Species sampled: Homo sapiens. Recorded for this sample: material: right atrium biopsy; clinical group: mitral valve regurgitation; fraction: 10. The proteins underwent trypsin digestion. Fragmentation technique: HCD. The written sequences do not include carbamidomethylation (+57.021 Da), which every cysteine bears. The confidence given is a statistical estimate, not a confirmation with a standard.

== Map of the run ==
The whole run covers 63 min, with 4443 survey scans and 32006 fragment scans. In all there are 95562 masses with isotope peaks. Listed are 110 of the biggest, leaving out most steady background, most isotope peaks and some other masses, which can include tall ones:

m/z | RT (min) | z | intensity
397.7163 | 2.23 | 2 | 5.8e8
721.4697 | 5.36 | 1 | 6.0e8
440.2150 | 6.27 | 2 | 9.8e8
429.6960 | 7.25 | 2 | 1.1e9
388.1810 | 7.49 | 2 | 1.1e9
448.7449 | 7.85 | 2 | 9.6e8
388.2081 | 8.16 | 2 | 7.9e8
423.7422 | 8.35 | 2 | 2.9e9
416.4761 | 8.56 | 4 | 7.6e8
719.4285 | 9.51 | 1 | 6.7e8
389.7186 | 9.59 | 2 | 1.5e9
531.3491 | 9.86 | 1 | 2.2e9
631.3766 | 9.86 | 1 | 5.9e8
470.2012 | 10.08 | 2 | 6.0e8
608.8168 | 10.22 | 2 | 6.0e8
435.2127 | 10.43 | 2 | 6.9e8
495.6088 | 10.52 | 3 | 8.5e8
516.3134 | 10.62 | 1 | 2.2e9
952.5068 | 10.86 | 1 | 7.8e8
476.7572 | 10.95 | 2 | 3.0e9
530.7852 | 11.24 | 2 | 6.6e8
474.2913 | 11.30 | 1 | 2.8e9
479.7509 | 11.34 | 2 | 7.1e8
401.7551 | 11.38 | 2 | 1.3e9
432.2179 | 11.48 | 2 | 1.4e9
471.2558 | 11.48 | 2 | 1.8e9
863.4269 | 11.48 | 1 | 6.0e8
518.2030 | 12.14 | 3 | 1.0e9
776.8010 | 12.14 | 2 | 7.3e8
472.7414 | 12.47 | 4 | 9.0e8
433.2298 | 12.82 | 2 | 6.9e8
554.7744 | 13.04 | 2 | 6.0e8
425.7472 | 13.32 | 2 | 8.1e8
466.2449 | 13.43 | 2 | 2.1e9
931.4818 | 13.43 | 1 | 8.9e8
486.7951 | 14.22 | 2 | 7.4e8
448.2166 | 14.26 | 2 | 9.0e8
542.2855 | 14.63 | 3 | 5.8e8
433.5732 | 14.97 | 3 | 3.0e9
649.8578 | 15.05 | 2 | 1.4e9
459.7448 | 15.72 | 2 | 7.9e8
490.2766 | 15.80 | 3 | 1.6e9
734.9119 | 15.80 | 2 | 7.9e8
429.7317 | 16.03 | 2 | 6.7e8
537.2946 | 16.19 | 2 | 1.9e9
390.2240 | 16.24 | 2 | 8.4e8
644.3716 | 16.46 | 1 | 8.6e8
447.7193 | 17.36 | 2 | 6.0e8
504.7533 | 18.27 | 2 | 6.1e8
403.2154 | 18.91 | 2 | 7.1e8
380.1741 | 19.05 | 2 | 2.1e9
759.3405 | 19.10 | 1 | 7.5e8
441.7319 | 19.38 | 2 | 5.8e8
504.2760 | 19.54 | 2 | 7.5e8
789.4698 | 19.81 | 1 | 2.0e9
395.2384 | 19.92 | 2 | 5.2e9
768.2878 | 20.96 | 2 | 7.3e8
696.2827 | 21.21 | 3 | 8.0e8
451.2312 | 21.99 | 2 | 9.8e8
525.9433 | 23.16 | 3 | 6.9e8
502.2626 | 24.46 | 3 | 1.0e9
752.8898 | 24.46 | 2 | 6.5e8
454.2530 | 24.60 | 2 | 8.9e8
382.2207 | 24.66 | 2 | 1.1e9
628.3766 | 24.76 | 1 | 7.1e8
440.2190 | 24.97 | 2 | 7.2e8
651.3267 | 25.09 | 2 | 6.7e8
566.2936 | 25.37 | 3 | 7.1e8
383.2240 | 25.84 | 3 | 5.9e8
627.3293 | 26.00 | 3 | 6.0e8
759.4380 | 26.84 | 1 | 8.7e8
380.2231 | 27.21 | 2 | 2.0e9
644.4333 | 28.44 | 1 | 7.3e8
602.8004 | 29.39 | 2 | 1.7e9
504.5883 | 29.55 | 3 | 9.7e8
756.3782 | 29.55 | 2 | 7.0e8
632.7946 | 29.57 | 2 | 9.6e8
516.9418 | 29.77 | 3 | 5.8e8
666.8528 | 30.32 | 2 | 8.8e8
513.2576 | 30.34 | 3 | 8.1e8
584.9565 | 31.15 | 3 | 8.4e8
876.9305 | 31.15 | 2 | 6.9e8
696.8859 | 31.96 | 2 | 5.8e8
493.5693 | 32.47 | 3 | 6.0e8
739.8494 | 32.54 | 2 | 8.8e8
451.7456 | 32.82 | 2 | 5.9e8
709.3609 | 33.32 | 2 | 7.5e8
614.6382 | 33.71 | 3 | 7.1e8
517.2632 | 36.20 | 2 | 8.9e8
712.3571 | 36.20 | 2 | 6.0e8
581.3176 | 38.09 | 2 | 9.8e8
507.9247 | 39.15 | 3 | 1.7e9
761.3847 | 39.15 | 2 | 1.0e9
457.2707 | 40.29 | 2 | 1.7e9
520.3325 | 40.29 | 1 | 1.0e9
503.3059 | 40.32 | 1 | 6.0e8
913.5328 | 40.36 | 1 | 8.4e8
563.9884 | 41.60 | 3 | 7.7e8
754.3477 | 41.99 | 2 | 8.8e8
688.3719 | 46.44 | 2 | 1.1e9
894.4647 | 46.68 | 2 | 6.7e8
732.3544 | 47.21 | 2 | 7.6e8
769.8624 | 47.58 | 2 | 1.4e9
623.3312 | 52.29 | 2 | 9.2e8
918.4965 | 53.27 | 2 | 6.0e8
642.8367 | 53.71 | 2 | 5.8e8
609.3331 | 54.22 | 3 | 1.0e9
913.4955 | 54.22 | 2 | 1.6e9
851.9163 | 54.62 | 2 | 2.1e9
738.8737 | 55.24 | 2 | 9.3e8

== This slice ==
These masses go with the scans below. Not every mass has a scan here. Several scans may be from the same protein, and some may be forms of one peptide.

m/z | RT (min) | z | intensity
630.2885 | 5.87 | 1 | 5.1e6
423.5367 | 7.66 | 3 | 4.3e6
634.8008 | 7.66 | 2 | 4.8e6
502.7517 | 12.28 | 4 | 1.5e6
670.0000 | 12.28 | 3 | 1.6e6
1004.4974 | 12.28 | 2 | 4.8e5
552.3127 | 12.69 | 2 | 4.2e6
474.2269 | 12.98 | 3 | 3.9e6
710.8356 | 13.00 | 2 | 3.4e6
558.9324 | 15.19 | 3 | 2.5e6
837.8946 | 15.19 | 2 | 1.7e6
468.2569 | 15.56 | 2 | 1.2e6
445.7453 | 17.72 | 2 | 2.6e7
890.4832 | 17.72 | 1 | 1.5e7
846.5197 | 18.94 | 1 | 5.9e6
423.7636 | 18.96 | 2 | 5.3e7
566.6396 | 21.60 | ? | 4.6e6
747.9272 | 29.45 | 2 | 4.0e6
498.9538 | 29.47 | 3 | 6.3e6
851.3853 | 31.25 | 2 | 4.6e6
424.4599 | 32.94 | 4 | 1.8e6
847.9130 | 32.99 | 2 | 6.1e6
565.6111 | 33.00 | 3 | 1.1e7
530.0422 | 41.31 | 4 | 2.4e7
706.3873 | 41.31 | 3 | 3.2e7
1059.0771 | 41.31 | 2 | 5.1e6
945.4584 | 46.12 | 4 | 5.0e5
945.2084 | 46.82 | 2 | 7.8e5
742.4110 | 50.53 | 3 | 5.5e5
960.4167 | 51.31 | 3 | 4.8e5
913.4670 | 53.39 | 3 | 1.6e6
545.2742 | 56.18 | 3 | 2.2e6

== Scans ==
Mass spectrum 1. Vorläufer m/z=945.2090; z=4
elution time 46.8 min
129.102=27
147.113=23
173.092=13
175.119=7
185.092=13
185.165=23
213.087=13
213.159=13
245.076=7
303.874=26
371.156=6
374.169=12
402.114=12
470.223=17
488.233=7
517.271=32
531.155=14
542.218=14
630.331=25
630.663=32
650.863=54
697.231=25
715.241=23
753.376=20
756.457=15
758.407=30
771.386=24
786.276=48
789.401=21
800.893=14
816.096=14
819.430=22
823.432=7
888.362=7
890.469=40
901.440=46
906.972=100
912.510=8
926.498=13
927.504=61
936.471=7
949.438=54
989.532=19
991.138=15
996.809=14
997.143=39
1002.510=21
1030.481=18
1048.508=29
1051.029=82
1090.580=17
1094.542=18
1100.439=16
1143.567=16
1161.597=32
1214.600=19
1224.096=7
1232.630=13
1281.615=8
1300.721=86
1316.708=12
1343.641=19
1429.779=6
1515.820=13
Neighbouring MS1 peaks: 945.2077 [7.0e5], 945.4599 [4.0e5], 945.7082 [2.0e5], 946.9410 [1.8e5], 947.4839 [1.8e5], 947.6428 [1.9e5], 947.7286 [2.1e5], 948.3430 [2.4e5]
Annotated peaks: 175.12 y1, 517.27 y5, 819.43 y8, 890.47 y9, 989.53 y10, 1090.58 y11, 1300.72 y13, 650.86 y13 2+, 1515.82 y15, 758.41 y15 2+, 630.33 y18 3+, 1002.51 y19 2+, 1051.03 y20 2+, 1094.54 y21 2+, 1224.10 y24 2+, 1281.62 y25 2+, 996.81 y29 3+, 173.09 b2, 488.23 b5, 789.40 b8, 936.47 y18-NH3 2+, 371.16 b4-H2O, 470.22 b5-H2O, 771.39 b8-H2O, 374.17 internal PFE, 542.22 internal PSQNN(+0.98), 630.66 y18 3+ 13C, 997.14 y29 3+ 13C
Proposed peptide: TAESVTSLPSQNN(+0.98)GTTSPDPFESQPLTVASSKPSSAR with an M+1 precursor
Estimated confidence: 85%
From: Epsin-2 (EPN2, O95208)

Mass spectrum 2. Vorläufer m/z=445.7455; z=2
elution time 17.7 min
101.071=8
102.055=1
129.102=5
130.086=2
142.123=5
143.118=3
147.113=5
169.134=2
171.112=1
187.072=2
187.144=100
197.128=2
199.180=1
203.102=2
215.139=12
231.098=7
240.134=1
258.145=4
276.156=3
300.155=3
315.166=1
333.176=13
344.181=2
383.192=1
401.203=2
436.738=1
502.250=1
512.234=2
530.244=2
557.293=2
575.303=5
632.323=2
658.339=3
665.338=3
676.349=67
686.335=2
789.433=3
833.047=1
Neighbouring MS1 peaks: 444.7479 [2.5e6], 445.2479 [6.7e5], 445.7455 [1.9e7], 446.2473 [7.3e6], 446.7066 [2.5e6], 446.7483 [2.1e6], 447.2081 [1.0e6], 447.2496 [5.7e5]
Annotated peaks: 147.11 y1, 276.16 y2, 333.18 y3, 575.30 y5, 676.35 y6, 789.43 y7, 215.14 b2, 129.10 y1-H2O, 130.09 y1-NH3, 258.15 y2-H2O, 315.17 y3-H2O, 557.29 y5-H2O, 658.34 y6-H2O, 197.13 b2-H2O, 187.14 a2, 436.74 parent-H2O 2+, 143.12 internal LG-CO, 171.11 internal LG, 187.07 internal GE, 203.10 internal TE-CO, 231.10 internal TE, 300.16 internal ELG, 344.18 internal ITE, 401.20 internal TELG, 102.06 Imm-E
Proposed peptide: TITELGEK
Estimated confidence: 99%
From: Dihydrolipoyllysine-residue succinyltransferase component of 2-oxoglutarate dehydrogenase complex, mitochondrial (DLST, P36957)

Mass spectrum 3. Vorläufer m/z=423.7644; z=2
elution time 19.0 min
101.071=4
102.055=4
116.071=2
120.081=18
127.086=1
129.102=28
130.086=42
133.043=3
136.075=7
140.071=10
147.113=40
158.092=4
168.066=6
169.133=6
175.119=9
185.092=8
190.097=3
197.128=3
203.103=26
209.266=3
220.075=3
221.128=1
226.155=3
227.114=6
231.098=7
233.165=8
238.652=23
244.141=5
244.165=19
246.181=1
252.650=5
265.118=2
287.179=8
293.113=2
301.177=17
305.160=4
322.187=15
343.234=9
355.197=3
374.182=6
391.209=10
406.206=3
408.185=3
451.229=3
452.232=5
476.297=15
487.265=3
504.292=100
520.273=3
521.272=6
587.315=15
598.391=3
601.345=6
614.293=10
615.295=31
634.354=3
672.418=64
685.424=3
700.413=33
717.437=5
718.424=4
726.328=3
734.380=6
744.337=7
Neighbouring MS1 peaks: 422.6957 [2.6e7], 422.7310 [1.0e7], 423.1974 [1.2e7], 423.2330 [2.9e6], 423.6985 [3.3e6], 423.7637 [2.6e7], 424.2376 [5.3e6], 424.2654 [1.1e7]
Annotated peaks: 147.11 y1, 246.18 y2, 343.23 y3, 244.14 b2, 391.21 b3, 504.29 b4, 252.65 b4 2+, 601.35 b5, 301.18 b5 2+, 700.41 b6, 129.10 y1-H2O, 130.09 y1-NH3, 227.11 b2-NH3, 374.18 b3-NH3, 487.27 b4-NH3, 476.30 a4, 672.42 a6, 169.13 internal PV-CO, 197.13 internal PV, 120.08 Imm-F
Proposed peptide: SRFLPVK
Estimated confidence: 99%
From: UTP--glucose-1-phosphate uridylyltransferase (UGP2, Q16851)

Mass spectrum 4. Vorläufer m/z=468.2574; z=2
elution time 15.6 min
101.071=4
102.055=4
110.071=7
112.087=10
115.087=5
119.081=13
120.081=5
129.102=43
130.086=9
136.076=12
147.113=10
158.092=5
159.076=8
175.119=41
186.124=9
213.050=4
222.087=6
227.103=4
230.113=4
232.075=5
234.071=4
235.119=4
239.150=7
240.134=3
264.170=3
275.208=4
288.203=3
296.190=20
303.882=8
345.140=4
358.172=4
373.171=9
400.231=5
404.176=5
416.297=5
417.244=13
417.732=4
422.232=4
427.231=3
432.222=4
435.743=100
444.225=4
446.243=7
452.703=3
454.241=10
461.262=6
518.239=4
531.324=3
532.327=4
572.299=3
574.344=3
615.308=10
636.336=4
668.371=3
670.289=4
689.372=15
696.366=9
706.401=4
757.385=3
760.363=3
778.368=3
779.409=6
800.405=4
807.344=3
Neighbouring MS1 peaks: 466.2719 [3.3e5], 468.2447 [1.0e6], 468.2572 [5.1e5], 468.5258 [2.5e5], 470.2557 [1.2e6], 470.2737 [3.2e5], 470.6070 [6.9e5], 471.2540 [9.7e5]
Annotated peaks: 175.12 y1, 296.19 y4 2+, 706.40 y5, 417.73 y6 2+, 230.11 b2, 345.14 b3, 158.09 y1-NH3, 461.26 y3-NH3, 574.34 y4-NH3, 689.37 y5-NH3, 101.07 Imm-Q, 112.09 Imm-R-NH3, 120.08 Imm-F
Proposed peptide: TQDLFRR
Estimated confidence: 95%
From: Eukaryotic translation initiation factor 4 gamma 1 (EIF4G1, Q04637)

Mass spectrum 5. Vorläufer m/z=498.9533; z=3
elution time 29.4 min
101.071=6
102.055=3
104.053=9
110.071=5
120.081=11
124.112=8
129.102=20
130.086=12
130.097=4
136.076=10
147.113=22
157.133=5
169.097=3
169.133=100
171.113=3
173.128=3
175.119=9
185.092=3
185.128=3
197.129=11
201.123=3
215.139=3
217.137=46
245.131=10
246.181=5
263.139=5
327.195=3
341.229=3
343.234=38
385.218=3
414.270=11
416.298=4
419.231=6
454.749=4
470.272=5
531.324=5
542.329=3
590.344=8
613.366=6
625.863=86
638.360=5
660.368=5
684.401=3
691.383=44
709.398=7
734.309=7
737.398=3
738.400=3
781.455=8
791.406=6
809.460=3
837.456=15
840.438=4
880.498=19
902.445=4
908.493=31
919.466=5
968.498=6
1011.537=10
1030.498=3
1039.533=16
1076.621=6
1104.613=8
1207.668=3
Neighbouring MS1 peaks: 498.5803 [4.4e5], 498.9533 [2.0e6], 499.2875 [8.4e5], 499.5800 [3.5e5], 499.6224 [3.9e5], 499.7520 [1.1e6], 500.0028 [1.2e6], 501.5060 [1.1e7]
Annotated peaks: 147.11 y1, 246.18 y2, 343.23 y3, 414.27 y4, 542.33 y5, 613.37 y6, 684.40 y7, 781.46 y8, 590.34 y11 2+, 625.86 y12 2+, 691.38 y13 2+, 245.13 b2, 129.10 y1-H2O, 130.09 y1-NH3, 217.14 a2, 157.13 internal AL-CO, 169.10 internal PA, 169.13 internal PV-CO, 185.13 internal AL, 197.13 internal PV, 341.23 internal ALR, 470.27 internal ALRE, 101.07 Imm-Q, 102.06 Imm-E, 104.05 Imm-M
Proposed peptide: LMALREPAAQAPVK
Estimated confidence: 99%
From: Immunoglobulin delta heavy chain (P0DOX3) (or a close relative)

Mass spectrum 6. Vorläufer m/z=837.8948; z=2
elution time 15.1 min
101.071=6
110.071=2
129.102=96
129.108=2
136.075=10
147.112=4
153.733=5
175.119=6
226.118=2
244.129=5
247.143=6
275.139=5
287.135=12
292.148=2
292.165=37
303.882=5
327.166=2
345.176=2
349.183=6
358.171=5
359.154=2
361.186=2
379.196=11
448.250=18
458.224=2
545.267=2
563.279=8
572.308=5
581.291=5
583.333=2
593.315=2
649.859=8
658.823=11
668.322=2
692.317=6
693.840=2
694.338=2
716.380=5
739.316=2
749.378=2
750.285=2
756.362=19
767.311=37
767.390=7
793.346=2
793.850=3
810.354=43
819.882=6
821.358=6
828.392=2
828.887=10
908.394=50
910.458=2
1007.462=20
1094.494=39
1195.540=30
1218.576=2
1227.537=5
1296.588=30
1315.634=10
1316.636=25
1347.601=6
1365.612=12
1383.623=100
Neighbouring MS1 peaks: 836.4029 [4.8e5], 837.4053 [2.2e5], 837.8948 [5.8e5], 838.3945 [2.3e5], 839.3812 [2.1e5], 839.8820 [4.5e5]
Annotated peaks: 175.12 y1, 349.18 y3, 448.25 y4, 563.28 y5, 692.32 y6, 821.36 y7, 908.39 y8, 1007.46 y9, 1094.49 y10, 1195.54 y11, 1296.59 y12, 1383.62 y13, 756.36 y14 2+, 292.17 b2, 379.20 b3, 581.29 b5, 668.32 b6, 767.39 b7, 1227.54 b11, 545.27 y5-H2O, 1365.61 y13-H2O, 275.14 b2-NH3, 361.19 b3-H2O, 749.38 b7-H2O, 828.89 parent-H2O 2+, 136.08 Imm-Y
Proposed peptide: YKSTTSVSEEDVSSR
Estimated confidence: 99%
From: PRKC apoptosis WT1 regulator protein (PAWR, Q96IZ0)

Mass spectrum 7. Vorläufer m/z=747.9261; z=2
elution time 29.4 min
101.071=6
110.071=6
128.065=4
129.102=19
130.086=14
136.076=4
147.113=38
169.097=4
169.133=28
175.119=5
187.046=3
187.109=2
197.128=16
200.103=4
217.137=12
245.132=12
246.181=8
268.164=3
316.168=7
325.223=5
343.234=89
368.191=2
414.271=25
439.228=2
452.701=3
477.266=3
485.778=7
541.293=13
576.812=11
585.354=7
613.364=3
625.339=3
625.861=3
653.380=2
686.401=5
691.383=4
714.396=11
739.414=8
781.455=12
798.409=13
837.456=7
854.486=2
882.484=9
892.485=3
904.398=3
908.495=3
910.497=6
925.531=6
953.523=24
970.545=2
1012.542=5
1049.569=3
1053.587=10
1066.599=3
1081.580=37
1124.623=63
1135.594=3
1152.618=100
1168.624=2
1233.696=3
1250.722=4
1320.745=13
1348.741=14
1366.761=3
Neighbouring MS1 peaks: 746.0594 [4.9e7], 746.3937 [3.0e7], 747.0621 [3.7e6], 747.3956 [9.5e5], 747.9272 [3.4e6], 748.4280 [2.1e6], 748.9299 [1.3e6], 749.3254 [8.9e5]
Same neutral mass as scan 5, in a different charge state and at about the same time. Recurring here: scan 5's y1, y2, y3, y4, y6, y8, y12 2+ and y13 2+.
Annotated peaks: 147.11 y1, 246.18 y2, 343.23 y3, 414.27 y4, 613.36 y6, 781.46 y8, 910.50 y9, 1066.60 y10, 1250.72 y12, 625.86 y12 2+, 691.38 y13 2+, 245.13 b2, 316.17 b3, 585.35 b5, 714.40 b6, 882.48 b8, 953.52 b9, 477.27 b9 2+, 1081.58 b10, 541.29 b10 2+, 1152.62 b11, 576.81 b11 2+, 625.34 b12 2+, 1348.74 b13, 129.10 y1-H2O, 130.09 y1-NH3, 325.22 y3-H2O, 892.49 y9-H2O, 1049.57 y10-NH3, 1233.70 y12-NH3, 1135.59 b11-NH3, 217.14 a2, 686.40 a6, 854.49 a8, 925.53 a9, 1053.59 a10, 1124.62 a11, 1320.75 a13, 739.41 parent-NH3 2+, 169.10 internal PA, 169.13 internal PV-CO, 197.13 internal PV, 200.10 internal AQ, 268.16 internal APV, 368.19 internal PAAQ, 439.23 internal PAAQA, 101.07 Imm-Q
Proposed peptide: LMALREPAAQAPVK
Estimated confidence: 99%
From: Immunoglobulin delta heavy chain (P0DOX3) (or a close relative)

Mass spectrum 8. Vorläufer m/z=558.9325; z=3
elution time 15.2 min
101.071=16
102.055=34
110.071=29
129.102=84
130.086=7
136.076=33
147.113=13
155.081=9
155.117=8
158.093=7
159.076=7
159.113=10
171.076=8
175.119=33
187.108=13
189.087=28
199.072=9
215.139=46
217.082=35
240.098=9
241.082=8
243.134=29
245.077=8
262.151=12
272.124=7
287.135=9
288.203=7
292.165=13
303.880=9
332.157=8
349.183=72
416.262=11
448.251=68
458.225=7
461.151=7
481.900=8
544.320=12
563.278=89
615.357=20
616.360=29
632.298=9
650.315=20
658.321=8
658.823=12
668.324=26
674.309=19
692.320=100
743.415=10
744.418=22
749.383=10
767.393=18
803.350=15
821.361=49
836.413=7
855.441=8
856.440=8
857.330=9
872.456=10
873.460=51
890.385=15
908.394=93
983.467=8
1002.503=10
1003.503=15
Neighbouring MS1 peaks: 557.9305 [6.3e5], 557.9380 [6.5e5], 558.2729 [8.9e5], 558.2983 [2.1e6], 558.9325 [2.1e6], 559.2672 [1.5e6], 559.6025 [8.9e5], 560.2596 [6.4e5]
The same neutral mass as scan 6, in a different charge state and at about the same time. The peaks in common include that scan's b7, y1, y3, y4, y5, y6, y7 and y8.
Annotated peaks: 175.12 y1, 262.15 y2, 349.18 y3, 448.25 y4, 563.28 y5, 692.32 y6, 821.36 y7, 908.39 y8, 292.17 b2, 668.32 b6, 767.39 b7, 983.47 b9, 158.09 y1-NH3, 332.16 y3-NH3, 674.31 y6-H2O, 803.35 y7-H2O, 890.39 y8-H2O, 650.32 b6-H2O, 749.38 b7-H2O, 836.41 b8-H2O, 159.11 internal SV-CO, 171.08 internal ST-H2O, 187.11 internal SV, 189.09 internal ST, 199.07 internal SE-H2O, 217.08 internal SE, 245.08 internal ED, 461.15 internal SEED, 102.06 Imm-E, 136.08 Imm-Y
Proposed peptide: YKSTTSVSEEDVSSR
Estimated confidence: 98%
From: PRKC apoptosis WT1 regulator protein (PAWR, Q96IZ0)

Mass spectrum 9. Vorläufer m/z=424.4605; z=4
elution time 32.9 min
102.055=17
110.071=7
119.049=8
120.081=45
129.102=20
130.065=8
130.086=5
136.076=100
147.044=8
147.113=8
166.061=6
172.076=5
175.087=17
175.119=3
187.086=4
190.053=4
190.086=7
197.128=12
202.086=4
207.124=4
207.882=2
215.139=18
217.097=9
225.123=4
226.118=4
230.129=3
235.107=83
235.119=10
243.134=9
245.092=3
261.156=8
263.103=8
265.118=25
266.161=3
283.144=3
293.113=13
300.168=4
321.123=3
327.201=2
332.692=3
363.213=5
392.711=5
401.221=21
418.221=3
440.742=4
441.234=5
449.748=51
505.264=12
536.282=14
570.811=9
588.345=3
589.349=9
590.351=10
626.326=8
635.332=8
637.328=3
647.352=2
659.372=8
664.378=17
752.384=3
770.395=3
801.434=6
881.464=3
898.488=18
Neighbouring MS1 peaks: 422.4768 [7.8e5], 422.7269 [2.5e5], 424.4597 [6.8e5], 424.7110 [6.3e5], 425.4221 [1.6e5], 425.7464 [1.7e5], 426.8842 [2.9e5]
Annotated peaks: 147.11 y1, 261.16 y2, 536.28 y4, 664.38 y5, 332.69 y5 2+, 801.43 y6, 401.22 y6 2+, 898.49 y7, 449.75 y7 2+, 300.17 y7 3+, 570.81 y9 2+, 635.33 y10 2+, 263.10 b2, 129.10 y1-H2O, 130.09 y1-NH3, 647.35 y5-NH3, 392.71 y6-NH3 2+, 881.46 y7-NH3, 441.23 y7-NH3 2+, 505.26 y8-H2O 2+, 626.33 y10-H2O 2+, 245.09 b2-H2O, 235.11 a2, 207.12 internal PH-CO, 215.14 internal EL-CO, 225.12 internal EL-H2O, 235.12 internal PH, 243.13 internal EL, 265.12 internal YE-CO, 266.16 internal HK, 293.11 internal YE, 363.21 internal PHK, 752.38 internal PHKFQN, 102.06 Imm-E, 110.07 Imm-H, 120.08 Imm-F, 136.08 Imm-Y
Proposed peptide: DFYELEPHKFQNK
Estimated confidence: 99%
From: Glycogen phosphorylase, muscle form (PYGM, P11217)

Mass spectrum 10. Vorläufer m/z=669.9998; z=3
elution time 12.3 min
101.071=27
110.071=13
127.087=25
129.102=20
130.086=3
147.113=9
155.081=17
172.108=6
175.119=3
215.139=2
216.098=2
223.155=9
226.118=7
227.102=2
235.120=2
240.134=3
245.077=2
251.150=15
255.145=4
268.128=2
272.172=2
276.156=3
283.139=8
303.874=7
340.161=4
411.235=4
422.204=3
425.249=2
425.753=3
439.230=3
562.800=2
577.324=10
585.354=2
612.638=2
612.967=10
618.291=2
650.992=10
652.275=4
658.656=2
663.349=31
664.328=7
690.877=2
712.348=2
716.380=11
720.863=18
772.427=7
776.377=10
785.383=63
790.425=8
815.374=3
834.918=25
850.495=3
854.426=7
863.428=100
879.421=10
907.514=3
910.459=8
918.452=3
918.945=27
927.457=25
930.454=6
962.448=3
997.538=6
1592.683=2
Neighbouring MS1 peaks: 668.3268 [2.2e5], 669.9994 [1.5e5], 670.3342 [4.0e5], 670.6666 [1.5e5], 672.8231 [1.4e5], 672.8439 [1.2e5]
Annotated peaks: 175.12 y1, 272.17 y2, 772.43 y7, 997.54 y9, 577.32 y10 2+, 663.35 y12 2+, 720.86 y13 2+, 785.38 y14 2+, 834.92 y15 2+, 863.43 y16 2+, 927.46 y17 2+, 650.99 y18 3+, 155.08 b2, 283.14 b3, 340.16 b4, 439.23 b5, 712.35 y13-NH3 2+, 776.38 y14-H2O 2+, 854.43 y16-H2O 2+, 918.45 y17-H2O 2+, 918.95 y17-NH3 2+, 422.20 b5-NH3, 127.09 a2, 255.15 a3, 411.24 a5, 664.33 parent-NH3 3+, 226.12 internal PQ, 245.08 internal ED, 101.07 Imm-Q
Proposed peptide: GPQGVEDGDRPQPSSKTPR
Estimated confidence: 99%
From: Corrinoid adenosyltransferase MMAB (MMAB, Q96EY8)

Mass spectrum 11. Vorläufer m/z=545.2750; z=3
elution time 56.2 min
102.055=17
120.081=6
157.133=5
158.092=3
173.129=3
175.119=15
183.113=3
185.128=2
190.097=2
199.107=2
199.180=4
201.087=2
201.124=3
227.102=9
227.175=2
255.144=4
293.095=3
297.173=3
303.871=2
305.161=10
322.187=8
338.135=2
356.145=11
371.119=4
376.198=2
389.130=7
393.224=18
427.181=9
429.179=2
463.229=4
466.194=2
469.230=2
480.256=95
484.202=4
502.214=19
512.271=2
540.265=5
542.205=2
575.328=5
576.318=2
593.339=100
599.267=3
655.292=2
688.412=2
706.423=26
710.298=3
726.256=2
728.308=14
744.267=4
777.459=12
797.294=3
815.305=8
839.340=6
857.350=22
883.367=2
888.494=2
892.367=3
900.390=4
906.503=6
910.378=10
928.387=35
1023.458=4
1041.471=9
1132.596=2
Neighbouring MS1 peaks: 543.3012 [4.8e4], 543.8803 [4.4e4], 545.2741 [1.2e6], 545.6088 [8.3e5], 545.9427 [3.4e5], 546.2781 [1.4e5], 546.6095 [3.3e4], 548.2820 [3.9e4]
Annotated peaks: 175.12 y1, 393.22 y3, 480.26 y4, 593.34 y5, 297.17 y5 2+, 1041.47 b8, 158.09 y1-NH3, 376.20 y3-NH3, 463.23 y4-NH3, 575.33 y5-H2O, 576.32 y5-NH3, 1023.46 b8-H2O, 173.13 internal IS-CO, 183.11 internal IS-H2O, 201.12 internal IS, 102.06 Imm-E, 120.08 Imm-F
Proposed peptide: TEHFIHEFISFAR
Estimated confidence: 60%
From: E3 ubiquitin-protein ligase Topors (TOPORS, Q9NS56), if the peptide is right

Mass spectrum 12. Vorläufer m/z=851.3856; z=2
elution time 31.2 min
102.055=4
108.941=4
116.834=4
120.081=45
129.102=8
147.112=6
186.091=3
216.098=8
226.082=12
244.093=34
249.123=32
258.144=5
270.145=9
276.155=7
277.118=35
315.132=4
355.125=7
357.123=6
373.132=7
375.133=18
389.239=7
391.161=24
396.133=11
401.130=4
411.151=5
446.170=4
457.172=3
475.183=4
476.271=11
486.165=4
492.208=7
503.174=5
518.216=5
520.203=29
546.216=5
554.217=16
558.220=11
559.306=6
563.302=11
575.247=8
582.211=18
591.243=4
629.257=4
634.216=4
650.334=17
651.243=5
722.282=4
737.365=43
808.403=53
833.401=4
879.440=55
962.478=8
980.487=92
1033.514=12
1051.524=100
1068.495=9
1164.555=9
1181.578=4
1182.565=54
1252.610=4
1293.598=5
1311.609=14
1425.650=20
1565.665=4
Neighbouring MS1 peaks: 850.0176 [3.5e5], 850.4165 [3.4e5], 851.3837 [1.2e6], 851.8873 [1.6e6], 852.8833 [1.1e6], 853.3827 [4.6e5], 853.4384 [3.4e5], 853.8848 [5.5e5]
Annotated peaks: no assignments
Proposed peptide: no reliable match

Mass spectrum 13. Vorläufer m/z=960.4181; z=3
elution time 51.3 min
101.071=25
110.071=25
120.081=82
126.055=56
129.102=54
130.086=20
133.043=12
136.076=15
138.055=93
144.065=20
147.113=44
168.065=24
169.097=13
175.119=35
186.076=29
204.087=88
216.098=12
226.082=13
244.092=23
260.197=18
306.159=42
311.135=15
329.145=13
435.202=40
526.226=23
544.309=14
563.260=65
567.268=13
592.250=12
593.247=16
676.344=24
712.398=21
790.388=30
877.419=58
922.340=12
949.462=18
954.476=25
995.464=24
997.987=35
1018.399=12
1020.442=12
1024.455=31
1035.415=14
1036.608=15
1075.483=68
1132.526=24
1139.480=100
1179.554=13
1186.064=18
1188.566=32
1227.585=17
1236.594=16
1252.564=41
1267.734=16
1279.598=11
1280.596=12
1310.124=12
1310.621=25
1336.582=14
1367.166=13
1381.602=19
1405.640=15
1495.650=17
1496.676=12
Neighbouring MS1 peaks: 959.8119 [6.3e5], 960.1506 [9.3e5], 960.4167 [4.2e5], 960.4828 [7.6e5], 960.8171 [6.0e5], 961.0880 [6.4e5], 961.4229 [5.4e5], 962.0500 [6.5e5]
Annotated peaks: 175.12 y1, 306.16 y2, 435.20 y3, 563.26 y4, 676.34 y5, 790.39 y6, 877.42 y7, 1024.46 y8, 1139.48 y9, 1252.56 y10, 1381.60 y11, 1495.65 y12, 329.15 b3, 922.34 b8, 1035.42 b9, 1075.48 y9-CH4SO, 1188.57 y10-CH4SO, 311.14 b3-H2O, 526.23 b5-H2O, 1018.40 b9-NH3, 101.07 Imm-Q, 120.08 Imm-F, 133.04 Imm-C(cam)
Proposed peptide: EAQNTCAM(+15.99)LTTFNEIDM(+15.99)SNIQEMR
Estimated confidence: 99%
From: Dihydrolipoyllysine-residue succinyltransferase component of 2-oxoglutarate dehydrogenase complex, mitochondrial (DLST, P36957)

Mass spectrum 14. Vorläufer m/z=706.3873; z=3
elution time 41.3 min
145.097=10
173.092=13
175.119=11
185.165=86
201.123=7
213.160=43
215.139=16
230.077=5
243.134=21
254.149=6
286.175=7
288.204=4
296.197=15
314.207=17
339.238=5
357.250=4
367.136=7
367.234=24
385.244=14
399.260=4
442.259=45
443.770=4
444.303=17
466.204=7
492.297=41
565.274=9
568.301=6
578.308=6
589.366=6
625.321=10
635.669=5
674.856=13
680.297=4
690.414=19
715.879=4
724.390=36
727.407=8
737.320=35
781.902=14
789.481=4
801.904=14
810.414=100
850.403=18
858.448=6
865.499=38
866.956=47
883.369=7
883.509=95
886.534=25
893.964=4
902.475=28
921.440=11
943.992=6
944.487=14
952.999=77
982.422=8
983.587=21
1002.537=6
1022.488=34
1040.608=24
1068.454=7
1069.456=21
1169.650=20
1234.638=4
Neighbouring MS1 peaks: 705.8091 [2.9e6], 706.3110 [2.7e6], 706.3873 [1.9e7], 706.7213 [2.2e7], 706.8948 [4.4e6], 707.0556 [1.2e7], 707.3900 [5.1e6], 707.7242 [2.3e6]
Annotated peaks: 175.12 y1, 288.20 y2, 444.30 y3, 883.51 y8, 442.26 y8 2+, 568.30 y10 2+, 625.32 y11 2+, 674.86 y12 2+, 724.39 y13 2+, 781.90 y14 2+, 810.41 y15 2+, 866.96 y16 2+, 902.48 y17 2+, 953.00 y18 2+, 635.67 y18 3+, 1002.54 y19 2+, 213.16 b2, 314.21 b3, 385.24 b4, 1234.64 b12, 865.50 y8-H2O, 715.88 y13-NH3 2+, 801.90 y15-NH3 2+, 858.45 y16-NH3 2+, 893.96 y17-NH3 2+, 943.99 y18-H2O 2+, 944.49 y18-NH3 2+, 296.20 b3-H2O, 367.23 b4-H2O, 185.17 a2, 357.25 a4, 145.10 internal TA-CO, 173.09 internal TA, 201.12 internal VT, 286.18 internal TAI, 367.14 internal NHD, 466.20 internal VNHD
Proposed peptide: LVTAIGDVVNHDPAVGDRLR
Estimated confidence: 99%
From: Glycogen phosphorylase, muscle form (PYGM, P11217)
Likely interfering peptide: LEEGPPVTTVLTR/2 at m/z 706.39, with 243.13 b2, 589.37 y5, 690.41 y6, 789.48 y7, 886.53 y8, 983.59 y9, 1040.61 y10, 1169.65 y11

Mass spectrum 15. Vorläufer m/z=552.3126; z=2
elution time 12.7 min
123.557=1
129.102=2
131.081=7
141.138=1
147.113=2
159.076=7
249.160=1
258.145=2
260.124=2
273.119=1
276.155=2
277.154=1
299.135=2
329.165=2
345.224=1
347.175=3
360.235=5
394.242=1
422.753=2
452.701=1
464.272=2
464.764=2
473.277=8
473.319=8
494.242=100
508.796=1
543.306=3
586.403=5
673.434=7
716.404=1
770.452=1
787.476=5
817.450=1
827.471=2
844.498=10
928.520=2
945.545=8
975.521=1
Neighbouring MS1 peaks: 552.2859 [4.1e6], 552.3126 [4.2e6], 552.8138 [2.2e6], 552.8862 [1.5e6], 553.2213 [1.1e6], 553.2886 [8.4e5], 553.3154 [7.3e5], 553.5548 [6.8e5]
Annotated peaks: 147.11 y1, 360.24 y3, 473.32 y4, 586.40 y5, 673.43 y6, 787.48 y7, 394.24 y7 2+, 844.50 y8, 422.75 y8 2+, 945.55 y9, 473.28 y9 2+, 508.80 y10 2+, 159.08 b2, 260.12 b3, 129.10 y1-H2O, 770.45 y7-NH3, 827.47 y8-NH3, 928.52 y9-NH3, 464.27 y9-H2O 2+, 464.76 y9-NH3 2+, 299.14 b4-H2O, 131.08 a2, 543.31 parent-H2O 2+, 273.12 internal TGN
Proposed peptide: SATGNSILGRK
Estimated confidence: 99%
From: GTPase IMAP family member 4 (GIMAP4, Q9NUV9)

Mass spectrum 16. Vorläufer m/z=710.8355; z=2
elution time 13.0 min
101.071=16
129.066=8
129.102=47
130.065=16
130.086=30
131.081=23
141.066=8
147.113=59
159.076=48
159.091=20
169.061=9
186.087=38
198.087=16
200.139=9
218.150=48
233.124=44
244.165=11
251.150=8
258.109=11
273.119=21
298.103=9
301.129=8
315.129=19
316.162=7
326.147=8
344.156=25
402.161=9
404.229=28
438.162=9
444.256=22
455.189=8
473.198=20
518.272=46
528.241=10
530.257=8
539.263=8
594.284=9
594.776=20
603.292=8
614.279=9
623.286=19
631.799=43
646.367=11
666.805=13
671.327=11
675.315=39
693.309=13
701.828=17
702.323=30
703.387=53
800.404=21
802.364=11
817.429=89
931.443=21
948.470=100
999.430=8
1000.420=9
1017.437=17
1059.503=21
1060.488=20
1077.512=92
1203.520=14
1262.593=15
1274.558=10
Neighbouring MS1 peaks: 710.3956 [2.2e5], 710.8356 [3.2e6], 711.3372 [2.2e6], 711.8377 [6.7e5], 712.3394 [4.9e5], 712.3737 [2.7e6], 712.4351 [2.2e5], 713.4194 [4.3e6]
Annotated peaks: 147.11 y1, 218.15 y2, 404.23 y3, 518.27 y4, 646.37 y5, 703.39 y6, 817.43 y7, 948.47 y8, 1077.51 y9, 539.26 y9 2+, 603.29 y10 2+, 1262.59 y11, 631.80 y11 2+, 675.32 y12 2+, 159.08 b2, 344.16 b4, 473.20 b5, 1017.44 b10, 1203.52 b11, 1274.56 b12, 129.10 y1-H2O, 130.09 y1-NH3, 200.14 y2-H2O, 800.40 y7-NH3, 931.44 y8-NH3, 1059.50 y9-H2O, 1060.49 y9-NH3, 530.26 y9-H2O 2+, 594.28 y10-H2O 2+, 594.78 y10-NH3 2+, 623.29 y11-NH3 2+, 666.81 y12-NH3 2+, 141.07 b2-H2O, 198.09 b3-H2O, 326.15 b4-H2O, 455.19 b5-H2O, 999.43 b10-H2O, 1000.42 b10-NH3, 131.08 a2, 316.16 a4, 701.83 parent-H2O 2+, 702.32 parent-NH3 2+, 186.09 internal GQ, 258.11 internal QE, 273.12 internal SGQ, 301.13 internal NW, 315.13 internal GQE, 402.16 internal SGQE, 101.07 Imm-Q, 159.09 Imm-W
Proposed peptide: ASGQEMNGKNWAK
Estimated confidence: 99%
From: Tubulin polymerization-promoting protein family member 3 (TPPP3, Q9BW30)

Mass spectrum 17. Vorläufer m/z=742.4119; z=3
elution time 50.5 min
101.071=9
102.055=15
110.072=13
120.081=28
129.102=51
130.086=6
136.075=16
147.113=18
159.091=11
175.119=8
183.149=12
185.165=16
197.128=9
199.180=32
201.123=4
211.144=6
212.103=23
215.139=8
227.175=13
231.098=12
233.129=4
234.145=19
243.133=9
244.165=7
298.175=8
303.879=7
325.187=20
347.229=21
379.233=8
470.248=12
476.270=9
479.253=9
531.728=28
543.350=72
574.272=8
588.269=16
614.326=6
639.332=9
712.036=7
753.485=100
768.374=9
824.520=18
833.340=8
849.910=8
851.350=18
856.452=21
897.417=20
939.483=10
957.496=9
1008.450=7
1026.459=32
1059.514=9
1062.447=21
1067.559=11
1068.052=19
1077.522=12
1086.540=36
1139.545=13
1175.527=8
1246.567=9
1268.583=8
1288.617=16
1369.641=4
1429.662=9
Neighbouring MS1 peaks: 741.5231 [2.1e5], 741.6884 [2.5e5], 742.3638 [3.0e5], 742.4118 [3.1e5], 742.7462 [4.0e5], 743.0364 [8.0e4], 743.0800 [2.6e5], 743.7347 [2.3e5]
Annotated peaks: 147.11 y1, 347.23 y3, 543.35 y5, 753.49 y7, 824.52 y8, 227.18 b2, 1077.52 b10, 1288.62 b12, 129.10 y1-H2O, 130.09 y1-NH3, 215.14 y4-NH3 2+, 1059.51 b10-H2O, 199.18 a2, 298.18 internal PVT, 325.19 internal PNL, 379.23 internal APIP, 102.06 Imm-E, 110.07 Imm-H
Proposed peptide: LLPEVHEDGSPNLAPIPVTVK
Estimated confidence: 90%
From: Nuclear factor of activated T-cells, cytoplasmic 1 (NFATC1, O95644)
Likely interfering peptide: QREVTEITEIEEEYEISK/3 at m/z 742.37, with 234.15 y2, 476.27 y4, 614.33 b5, 639.33 y5, 768.37 y6, 856.45 b7, 897.42 y7, 957.50 b8, 1026.46 y8, 1086.54 b9, 1139.55 y9, 1268.58 y10, 1369.64 y11

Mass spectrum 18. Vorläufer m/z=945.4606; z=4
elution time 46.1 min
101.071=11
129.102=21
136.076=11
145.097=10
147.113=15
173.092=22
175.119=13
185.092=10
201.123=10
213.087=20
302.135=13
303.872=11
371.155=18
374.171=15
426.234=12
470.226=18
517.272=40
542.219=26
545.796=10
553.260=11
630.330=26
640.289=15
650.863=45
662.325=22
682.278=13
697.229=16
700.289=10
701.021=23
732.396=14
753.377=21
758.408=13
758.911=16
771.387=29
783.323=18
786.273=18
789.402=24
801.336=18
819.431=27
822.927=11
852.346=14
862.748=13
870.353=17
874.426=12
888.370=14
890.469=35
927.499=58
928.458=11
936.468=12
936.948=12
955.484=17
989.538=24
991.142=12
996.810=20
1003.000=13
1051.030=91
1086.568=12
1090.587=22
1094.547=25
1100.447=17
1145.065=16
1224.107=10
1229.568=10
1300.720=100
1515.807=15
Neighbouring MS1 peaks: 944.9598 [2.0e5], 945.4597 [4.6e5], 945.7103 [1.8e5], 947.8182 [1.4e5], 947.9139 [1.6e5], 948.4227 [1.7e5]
Annotated peaks: 175.12 y1, 517.27 y5, 732.40 y7, 819.43 y8, 890.47 y9, 989.54 y10, 1090.59 y11, 545.80 y11 2+, 1300.72 y13, 650.86 y13 2+, 1515.81 y15, 758.41 y15 2+, 822.93 y16 2+, 630.33 y18 3+, 1051.03 y20 2+, 701.02 y20 3+, 1094.55 y21 2+, 1145.07 y22 2+, 1224.11 y24 2+, 996.81 y29 3+, 173.09 b2, 302.14 b3, 789.40 b8, 371.16 b4-H2O, 470.23 b5-H2O, 771.39 b8-H2O, 145.10 a2, 185.09 internal PS, 201.12 internal VT, 213.09 internal PD, 374.17 internal PFE, 426.23 internal LPSQ, 542.22 internal PSQNN(+0.98), 101.07 Imm-Q, 758.91 y15 2+ 13C
Proposed peptide: TAESVTSLPSQNN(+0.98)GTTSPDPFESQPLTVASSKPSSAR with an M+2 precursor
Estimated confidence: 70%
Lower-ranked matches: TAESVTSLPSQN(+0.98)NGTTSPDPFESQPLTVASSKPSSAR with an M+2 precursor (confidence 15%)
From: Epsin-2 (EPN2, O95208)

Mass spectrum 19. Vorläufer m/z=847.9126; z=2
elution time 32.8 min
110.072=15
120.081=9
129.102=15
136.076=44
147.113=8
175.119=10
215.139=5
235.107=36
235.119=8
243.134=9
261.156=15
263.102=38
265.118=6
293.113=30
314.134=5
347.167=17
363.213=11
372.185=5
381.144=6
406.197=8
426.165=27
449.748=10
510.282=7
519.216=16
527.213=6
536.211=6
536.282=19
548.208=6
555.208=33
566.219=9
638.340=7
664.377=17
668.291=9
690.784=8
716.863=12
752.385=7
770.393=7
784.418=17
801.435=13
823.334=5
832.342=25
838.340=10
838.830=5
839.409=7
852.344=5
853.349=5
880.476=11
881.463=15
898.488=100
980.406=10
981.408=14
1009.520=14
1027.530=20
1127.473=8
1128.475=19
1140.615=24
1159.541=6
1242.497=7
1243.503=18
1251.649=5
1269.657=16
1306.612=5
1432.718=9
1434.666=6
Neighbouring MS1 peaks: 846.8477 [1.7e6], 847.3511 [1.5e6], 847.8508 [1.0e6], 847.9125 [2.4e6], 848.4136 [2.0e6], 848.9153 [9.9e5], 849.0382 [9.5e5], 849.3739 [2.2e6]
Same neutral mass as scan 9, at another charge and at about the same time. Shared peaks include scan 9's b2, y1, y2, y4, y5, y6, y7 and y7 2+.
Annotated peaks: 147.11 y1, 261.16 y2, 536.28 y4, 664.38 y5, 801.44 y6, 898.49 y7, 449.75 y7 2+, 1027.53 y8, 1140.62 y9, 1269.66 y10, 1432.72 y11, 716.86 y11 2+, 263.10 b2, 426.17 b3, 555.21 b4, 668.29 b5, 1159.54 b9, 1306.61 b10, 1434.67 b11, 129.10 y1-H2O, 372.19 y3-NH3, 881.46 y7-NH3, 1009.52 y8-H2O, 1251.65 y10-H2O, 235.11 a2, 527.21 a4, 215.14 internal EL-CO, 235.12 internal PH, 243.13 internal EL, 265.12 internal YE-CO, 293.11 internal YE, 363.21 internal PHK, 406.20 internal YEL, 510.28 internal PHKF, 638.34 internal PHKFQ, 752.39 internal PHKFQN, 110.07 Imm-H, 120.08 Imm-F, 136.08 Imm-Y
Proposed peptide: DFYELEPHKFQNK
Estimated confidence: 99%
From: Glycogen phosphorylase, muscle form (PYGM, P11217)

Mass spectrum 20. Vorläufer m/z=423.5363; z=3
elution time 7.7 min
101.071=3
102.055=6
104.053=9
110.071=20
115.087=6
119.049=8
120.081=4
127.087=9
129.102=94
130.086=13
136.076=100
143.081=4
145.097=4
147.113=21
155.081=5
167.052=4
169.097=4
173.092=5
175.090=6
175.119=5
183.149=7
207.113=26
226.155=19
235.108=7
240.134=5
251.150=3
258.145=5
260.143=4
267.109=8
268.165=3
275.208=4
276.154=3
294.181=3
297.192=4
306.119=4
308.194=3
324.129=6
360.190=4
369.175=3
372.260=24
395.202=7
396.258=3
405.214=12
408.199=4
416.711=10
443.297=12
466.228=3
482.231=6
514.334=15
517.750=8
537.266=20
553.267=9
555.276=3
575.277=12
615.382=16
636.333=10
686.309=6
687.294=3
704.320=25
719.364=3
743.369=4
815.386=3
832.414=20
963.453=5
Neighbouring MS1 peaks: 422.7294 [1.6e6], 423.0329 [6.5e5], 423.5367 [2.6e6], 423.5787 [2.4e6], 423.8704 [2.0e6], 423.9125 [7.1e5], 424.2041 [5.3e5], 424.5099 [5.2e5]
Annotated peaks: 147.11 y1, 276.15 y2, 575.28 y5, 704.32 y6, 832.41 y7, 416.71 y7 2+, 963.45 y8, 482.23 y8 2+, 517.75 y9 2+, 553.27 y10 2+, 235.11 b2, 129.10 y1-H2O, 130.09 y1-NH3, 258.15 y2-H2O, 686.31 y6-H2O, 687.29 y6-NH3, 815.39 y7-NH3, 408.20 y7-NH3 2+, 207.11 a2, 115.09 internal AA-CO, 143.08 internal AA, 260.14 internal MK, 101.07 Imm-Q, 102.06 Imm-E, 104.05 Imm-M, 136.08 Imm-Y
Proposed peptide: YAAMKEGNQEK
Estimated confidence: 99%
From: Corrinoid adenosyltransferase MMAB (MMAB, Q96EY8)
Likely interfering peptide: EEKPAVTAAPKK/3 at m/z 423.58, with 275.21 y2, 372.26 y3, 443.30 y4, 514.33 y5, 555.28 b5, 615.38 y6

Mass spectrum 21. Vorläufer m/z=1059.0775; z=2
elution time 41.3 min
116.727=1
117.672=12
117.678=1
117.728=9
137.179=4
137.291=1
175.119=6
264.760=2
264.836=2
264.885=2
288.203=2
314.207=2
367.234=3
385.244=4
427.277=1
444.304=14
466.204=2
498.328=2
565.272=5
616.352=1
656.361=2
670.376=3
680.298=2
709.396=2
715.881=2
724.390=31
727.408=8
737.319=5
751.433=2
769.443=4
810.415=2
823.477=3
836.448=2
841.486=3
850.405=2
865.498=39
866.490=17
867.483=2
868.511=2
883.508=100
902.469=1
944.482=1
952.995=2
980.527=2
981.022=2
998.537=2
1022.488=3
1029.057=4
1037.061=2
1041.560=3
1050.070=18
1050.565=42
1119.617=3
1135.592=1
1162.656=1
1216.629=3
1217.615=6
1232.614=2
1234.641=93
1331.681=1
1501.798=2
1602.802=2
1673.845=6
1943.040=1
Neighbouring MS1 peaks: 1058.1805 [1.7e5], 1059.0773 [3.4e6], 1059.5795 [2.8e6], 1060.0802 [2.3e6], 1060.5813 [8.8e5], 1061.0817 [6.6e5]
The same neutral mass as scan 14, at another charge and at about the same time. Recurring here: that scan's y1, y2, y3, y8, y13 2+, y15 2+, y17 2+ and y18 2+.
Annotated peaks: 175.12 y1, 288.20 y2, 444.30 y3, 616.35 y5, 883.51 y8, 998.54 y9, 1135.59 y10, 724.39 y13 2+, 810.42 y15 2+, 902.47 y17 2+, 953.00 y18 2+, 314.21 b3, 385.24 b4, 498.33 b5, 670.38 b7, 769.44 b8, 868.51 b9, 1119.62 b11, 1234.64 b12, 1331.68 b13, 1501.80 b15, 1673.85 b17, 1943.04 b19, 427.28 y3-NH3, 865.50 y8-H2O, 866.49 y8-NH3, 980.53 y9-H2O, 1232.61 y11-NH3, 715.88 y13-NH3 2+, 1602.80 y15-NH3, 944.48 y18-NH3 2+, 367.23 b4-H2O, 751.43 b8-H2O, 1216.63 b12-H2O, 1217.62 b12-NH3, 1050.07 parent-H2O 2+, 1050.57 parent-NH3 2+, 466.20 internal VNHD
Proposed peptide: LVTAIGDVVNHDPAVGDRLR
Estimated confidence: 99%
From: Glycogen phosphorylase, muscle form (PYGM, P11217)

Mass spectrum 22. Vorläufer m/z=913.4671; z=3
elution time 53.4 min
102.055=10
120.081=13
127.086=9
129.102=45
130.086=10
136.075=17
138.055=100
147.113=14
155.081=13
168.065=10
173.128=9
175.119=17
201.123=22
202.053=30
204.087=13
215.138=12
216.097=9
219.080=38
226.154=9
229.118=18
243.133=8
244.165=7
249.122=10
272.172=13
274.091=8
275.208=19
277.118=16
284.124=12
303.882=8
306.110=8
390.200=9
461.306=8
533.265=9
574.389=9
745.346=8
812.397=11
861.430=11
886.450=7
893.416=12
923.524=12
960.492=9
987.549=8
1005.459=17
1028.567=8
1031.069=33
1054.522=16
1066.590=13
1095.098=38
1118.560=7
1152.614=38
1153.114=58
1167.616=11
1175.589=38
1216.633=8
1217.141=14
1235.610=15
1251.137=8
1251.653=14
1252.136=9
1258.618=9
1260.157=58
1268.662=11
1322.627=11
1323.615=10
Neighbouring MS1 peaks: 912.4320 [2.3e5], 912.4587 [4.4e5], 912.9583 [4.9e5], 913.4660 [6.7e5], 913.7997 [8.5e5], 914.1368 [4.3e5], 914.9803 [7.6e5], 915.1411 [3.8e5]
Annotated peaks: 147.11 y1, 275.21 y2, 461.31 y4, 574.39 y5, 923.52 y15 2+, 987.55 y16 2+, 1031.07 y17 2+, 1066.59 y18 2+, 1095.10 y19 2+, 1152.61 y20 2+, 1216.63 y21 2+, 1260.16 y22 2+, 219.08 b2, 306.11 b3, 129.10 y1-H2O, 130.09 y1-NH3, 1251.14 y22-H2O 2+, 1251.65 y22-NH3 2+, 155.08 b2-CH4SO, 216.10 internal GAS, 102.06 Imm-E, 120.08 Imm-F, 1153.11 y20 2+ 13C, 1217.14 y21 2+ 13C
Proposed peptide: AM(+15.99)SQDGASQFQEVIRQELELSVKK with an M+1 precursor
Estimated confidence: 99%
From: UTP--glucose-1-phosphate uridylyltransferase (UGP2, Q16851)

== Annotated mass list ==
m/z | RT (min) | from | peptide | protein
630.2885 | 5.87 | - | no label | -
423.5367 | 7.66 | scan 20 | YAAMKEGNQEK | MMAB
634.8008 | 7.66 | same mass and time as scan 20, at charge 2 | YAAMKEGNQEK | MMAB
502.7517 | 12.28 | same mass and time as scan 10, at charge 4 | GPQGVEDGDRPQPSSKTPR | MMAB
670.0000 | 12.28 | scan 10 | GPQGVEDGDRPQPSSKTPR | MMAB
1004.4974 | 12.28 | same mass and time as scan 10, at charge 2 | GPQGVEDGDRPQPSSKTPR | MMAB
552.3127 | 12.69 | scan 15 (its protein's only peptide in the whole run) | SATGNSILGRK | GIMAP4 (rests on one peptide)
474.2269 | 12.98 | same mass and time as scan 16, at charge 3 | ASGQEMNGKNWAK | TPPP3
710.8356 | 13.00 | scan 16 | ASGQEMNGKNWAK | TPPP3
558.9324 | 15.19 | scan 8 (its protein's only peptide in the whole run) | YKSTTSVSEEDVSSR | PAWR (rests on one peptide)
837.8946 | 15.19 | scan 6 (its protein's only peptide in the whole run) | YKSTTSVSEEDVSSR | PAWR (rests on one peptide)
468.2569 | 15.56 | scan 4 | TQDLFRR | EIF4G1
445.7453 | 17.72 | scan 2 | TITELGEK | DLST
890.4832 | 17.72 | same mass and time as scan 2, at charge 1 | TITELGEK | DLST
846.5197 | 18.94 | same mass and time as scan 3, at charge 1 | SRFLPVK | UGP2
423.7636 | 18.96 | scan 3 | SRFLPVK | UGP2
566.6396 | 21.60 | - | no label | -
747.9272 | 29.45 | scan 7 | LMALREPAAQAPVK | Immunoglobulin delta heavy chain (P0DOX3) (or a close relative)
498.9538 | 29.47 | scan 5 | LMALREPAAQAPVK | Immunoglobulin delta heavy chain (P0DOX3) (or a close relative)
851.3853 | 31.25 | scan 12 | no label | -
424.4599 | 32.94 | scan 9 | DFYELEPHKFQNK | PYGM
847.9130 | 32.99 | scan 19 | DFYELEPHKFQNK | PYGM
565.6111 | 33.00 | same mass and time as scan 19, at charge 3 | DFYELEPHKFQNK | PYGM
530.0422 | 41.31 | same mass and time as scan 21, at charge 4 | LVTAIGDVVNHDPAVGDRLR | PYGM
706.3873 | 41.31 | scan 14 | LVTAIGDVVNHDPAVGDRLR | PYGM
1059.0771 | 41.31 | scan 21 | LVTAIGDVVNHDPAVGDRLR | PYGM
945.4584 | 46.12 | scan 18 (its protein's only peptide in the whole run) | TAESVTSLPSQNN(+0.98)GTTSPDPFESQPLTVASSKPSSAR with an M+2 precursor (uncertain) | EPN2 (rests on one peptide)
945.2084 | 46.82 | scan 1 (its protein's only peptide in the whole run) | TAESVTSLPSQNN(+0.98)GTTSPDPFESQPLTVASSKPSSAR with an M+1 precursor | EPN2 (rests on one peptide)
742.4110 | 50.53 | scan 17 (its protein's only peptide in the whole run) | LLPEVHEDGSPNLAPIPVTVK | NFATC1 (rests on one peptide)
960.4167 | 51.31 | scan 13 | EAQNTCAM(+15.99)LTTFNEIDM(+15.99)SNIQEMR | DLST
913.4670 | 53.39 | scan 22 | AM(+15.99)SQDGASQFQEVIRQELELSVKK with an M+1 precursor | UGP2
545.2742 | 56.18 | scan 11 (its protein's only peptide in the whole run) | TEHFIHEFISFAR (uncertain) | TOPORS, if the peptide is right (rests on one peptide)

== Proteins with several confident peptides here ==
- Scans 2 and 13: 2 peptides of Dihydrolipoyllysine-residue succinyltransferase component of 2-oxoglutarate dehydrogenase complex, mitochondrial (DLST, P36957). These scans cover residues 240-263 and 346-353 of its 453 residues.
- Scans 3 and 22: 2 peptides of UTP--glucose-1-phosphate uridylyltransferase (UGP2, Q16851). These scans cover residues 11-34 and 390-396 of its 508 residues.
- Scans 9, 14, 19 and 21: 2 peptides of Glycogen phosphorylase, muscle form (PYGM, P11217). These scans cover residues 471-483 and 623-642 of its 842 residues.
- Scans 10 and 20: 2 peptides of Corrinoid adenosyltransferase MMAB (MMAB, Q96EY8). These scans cover residues 36-54 and 226-236 of its 250 residues.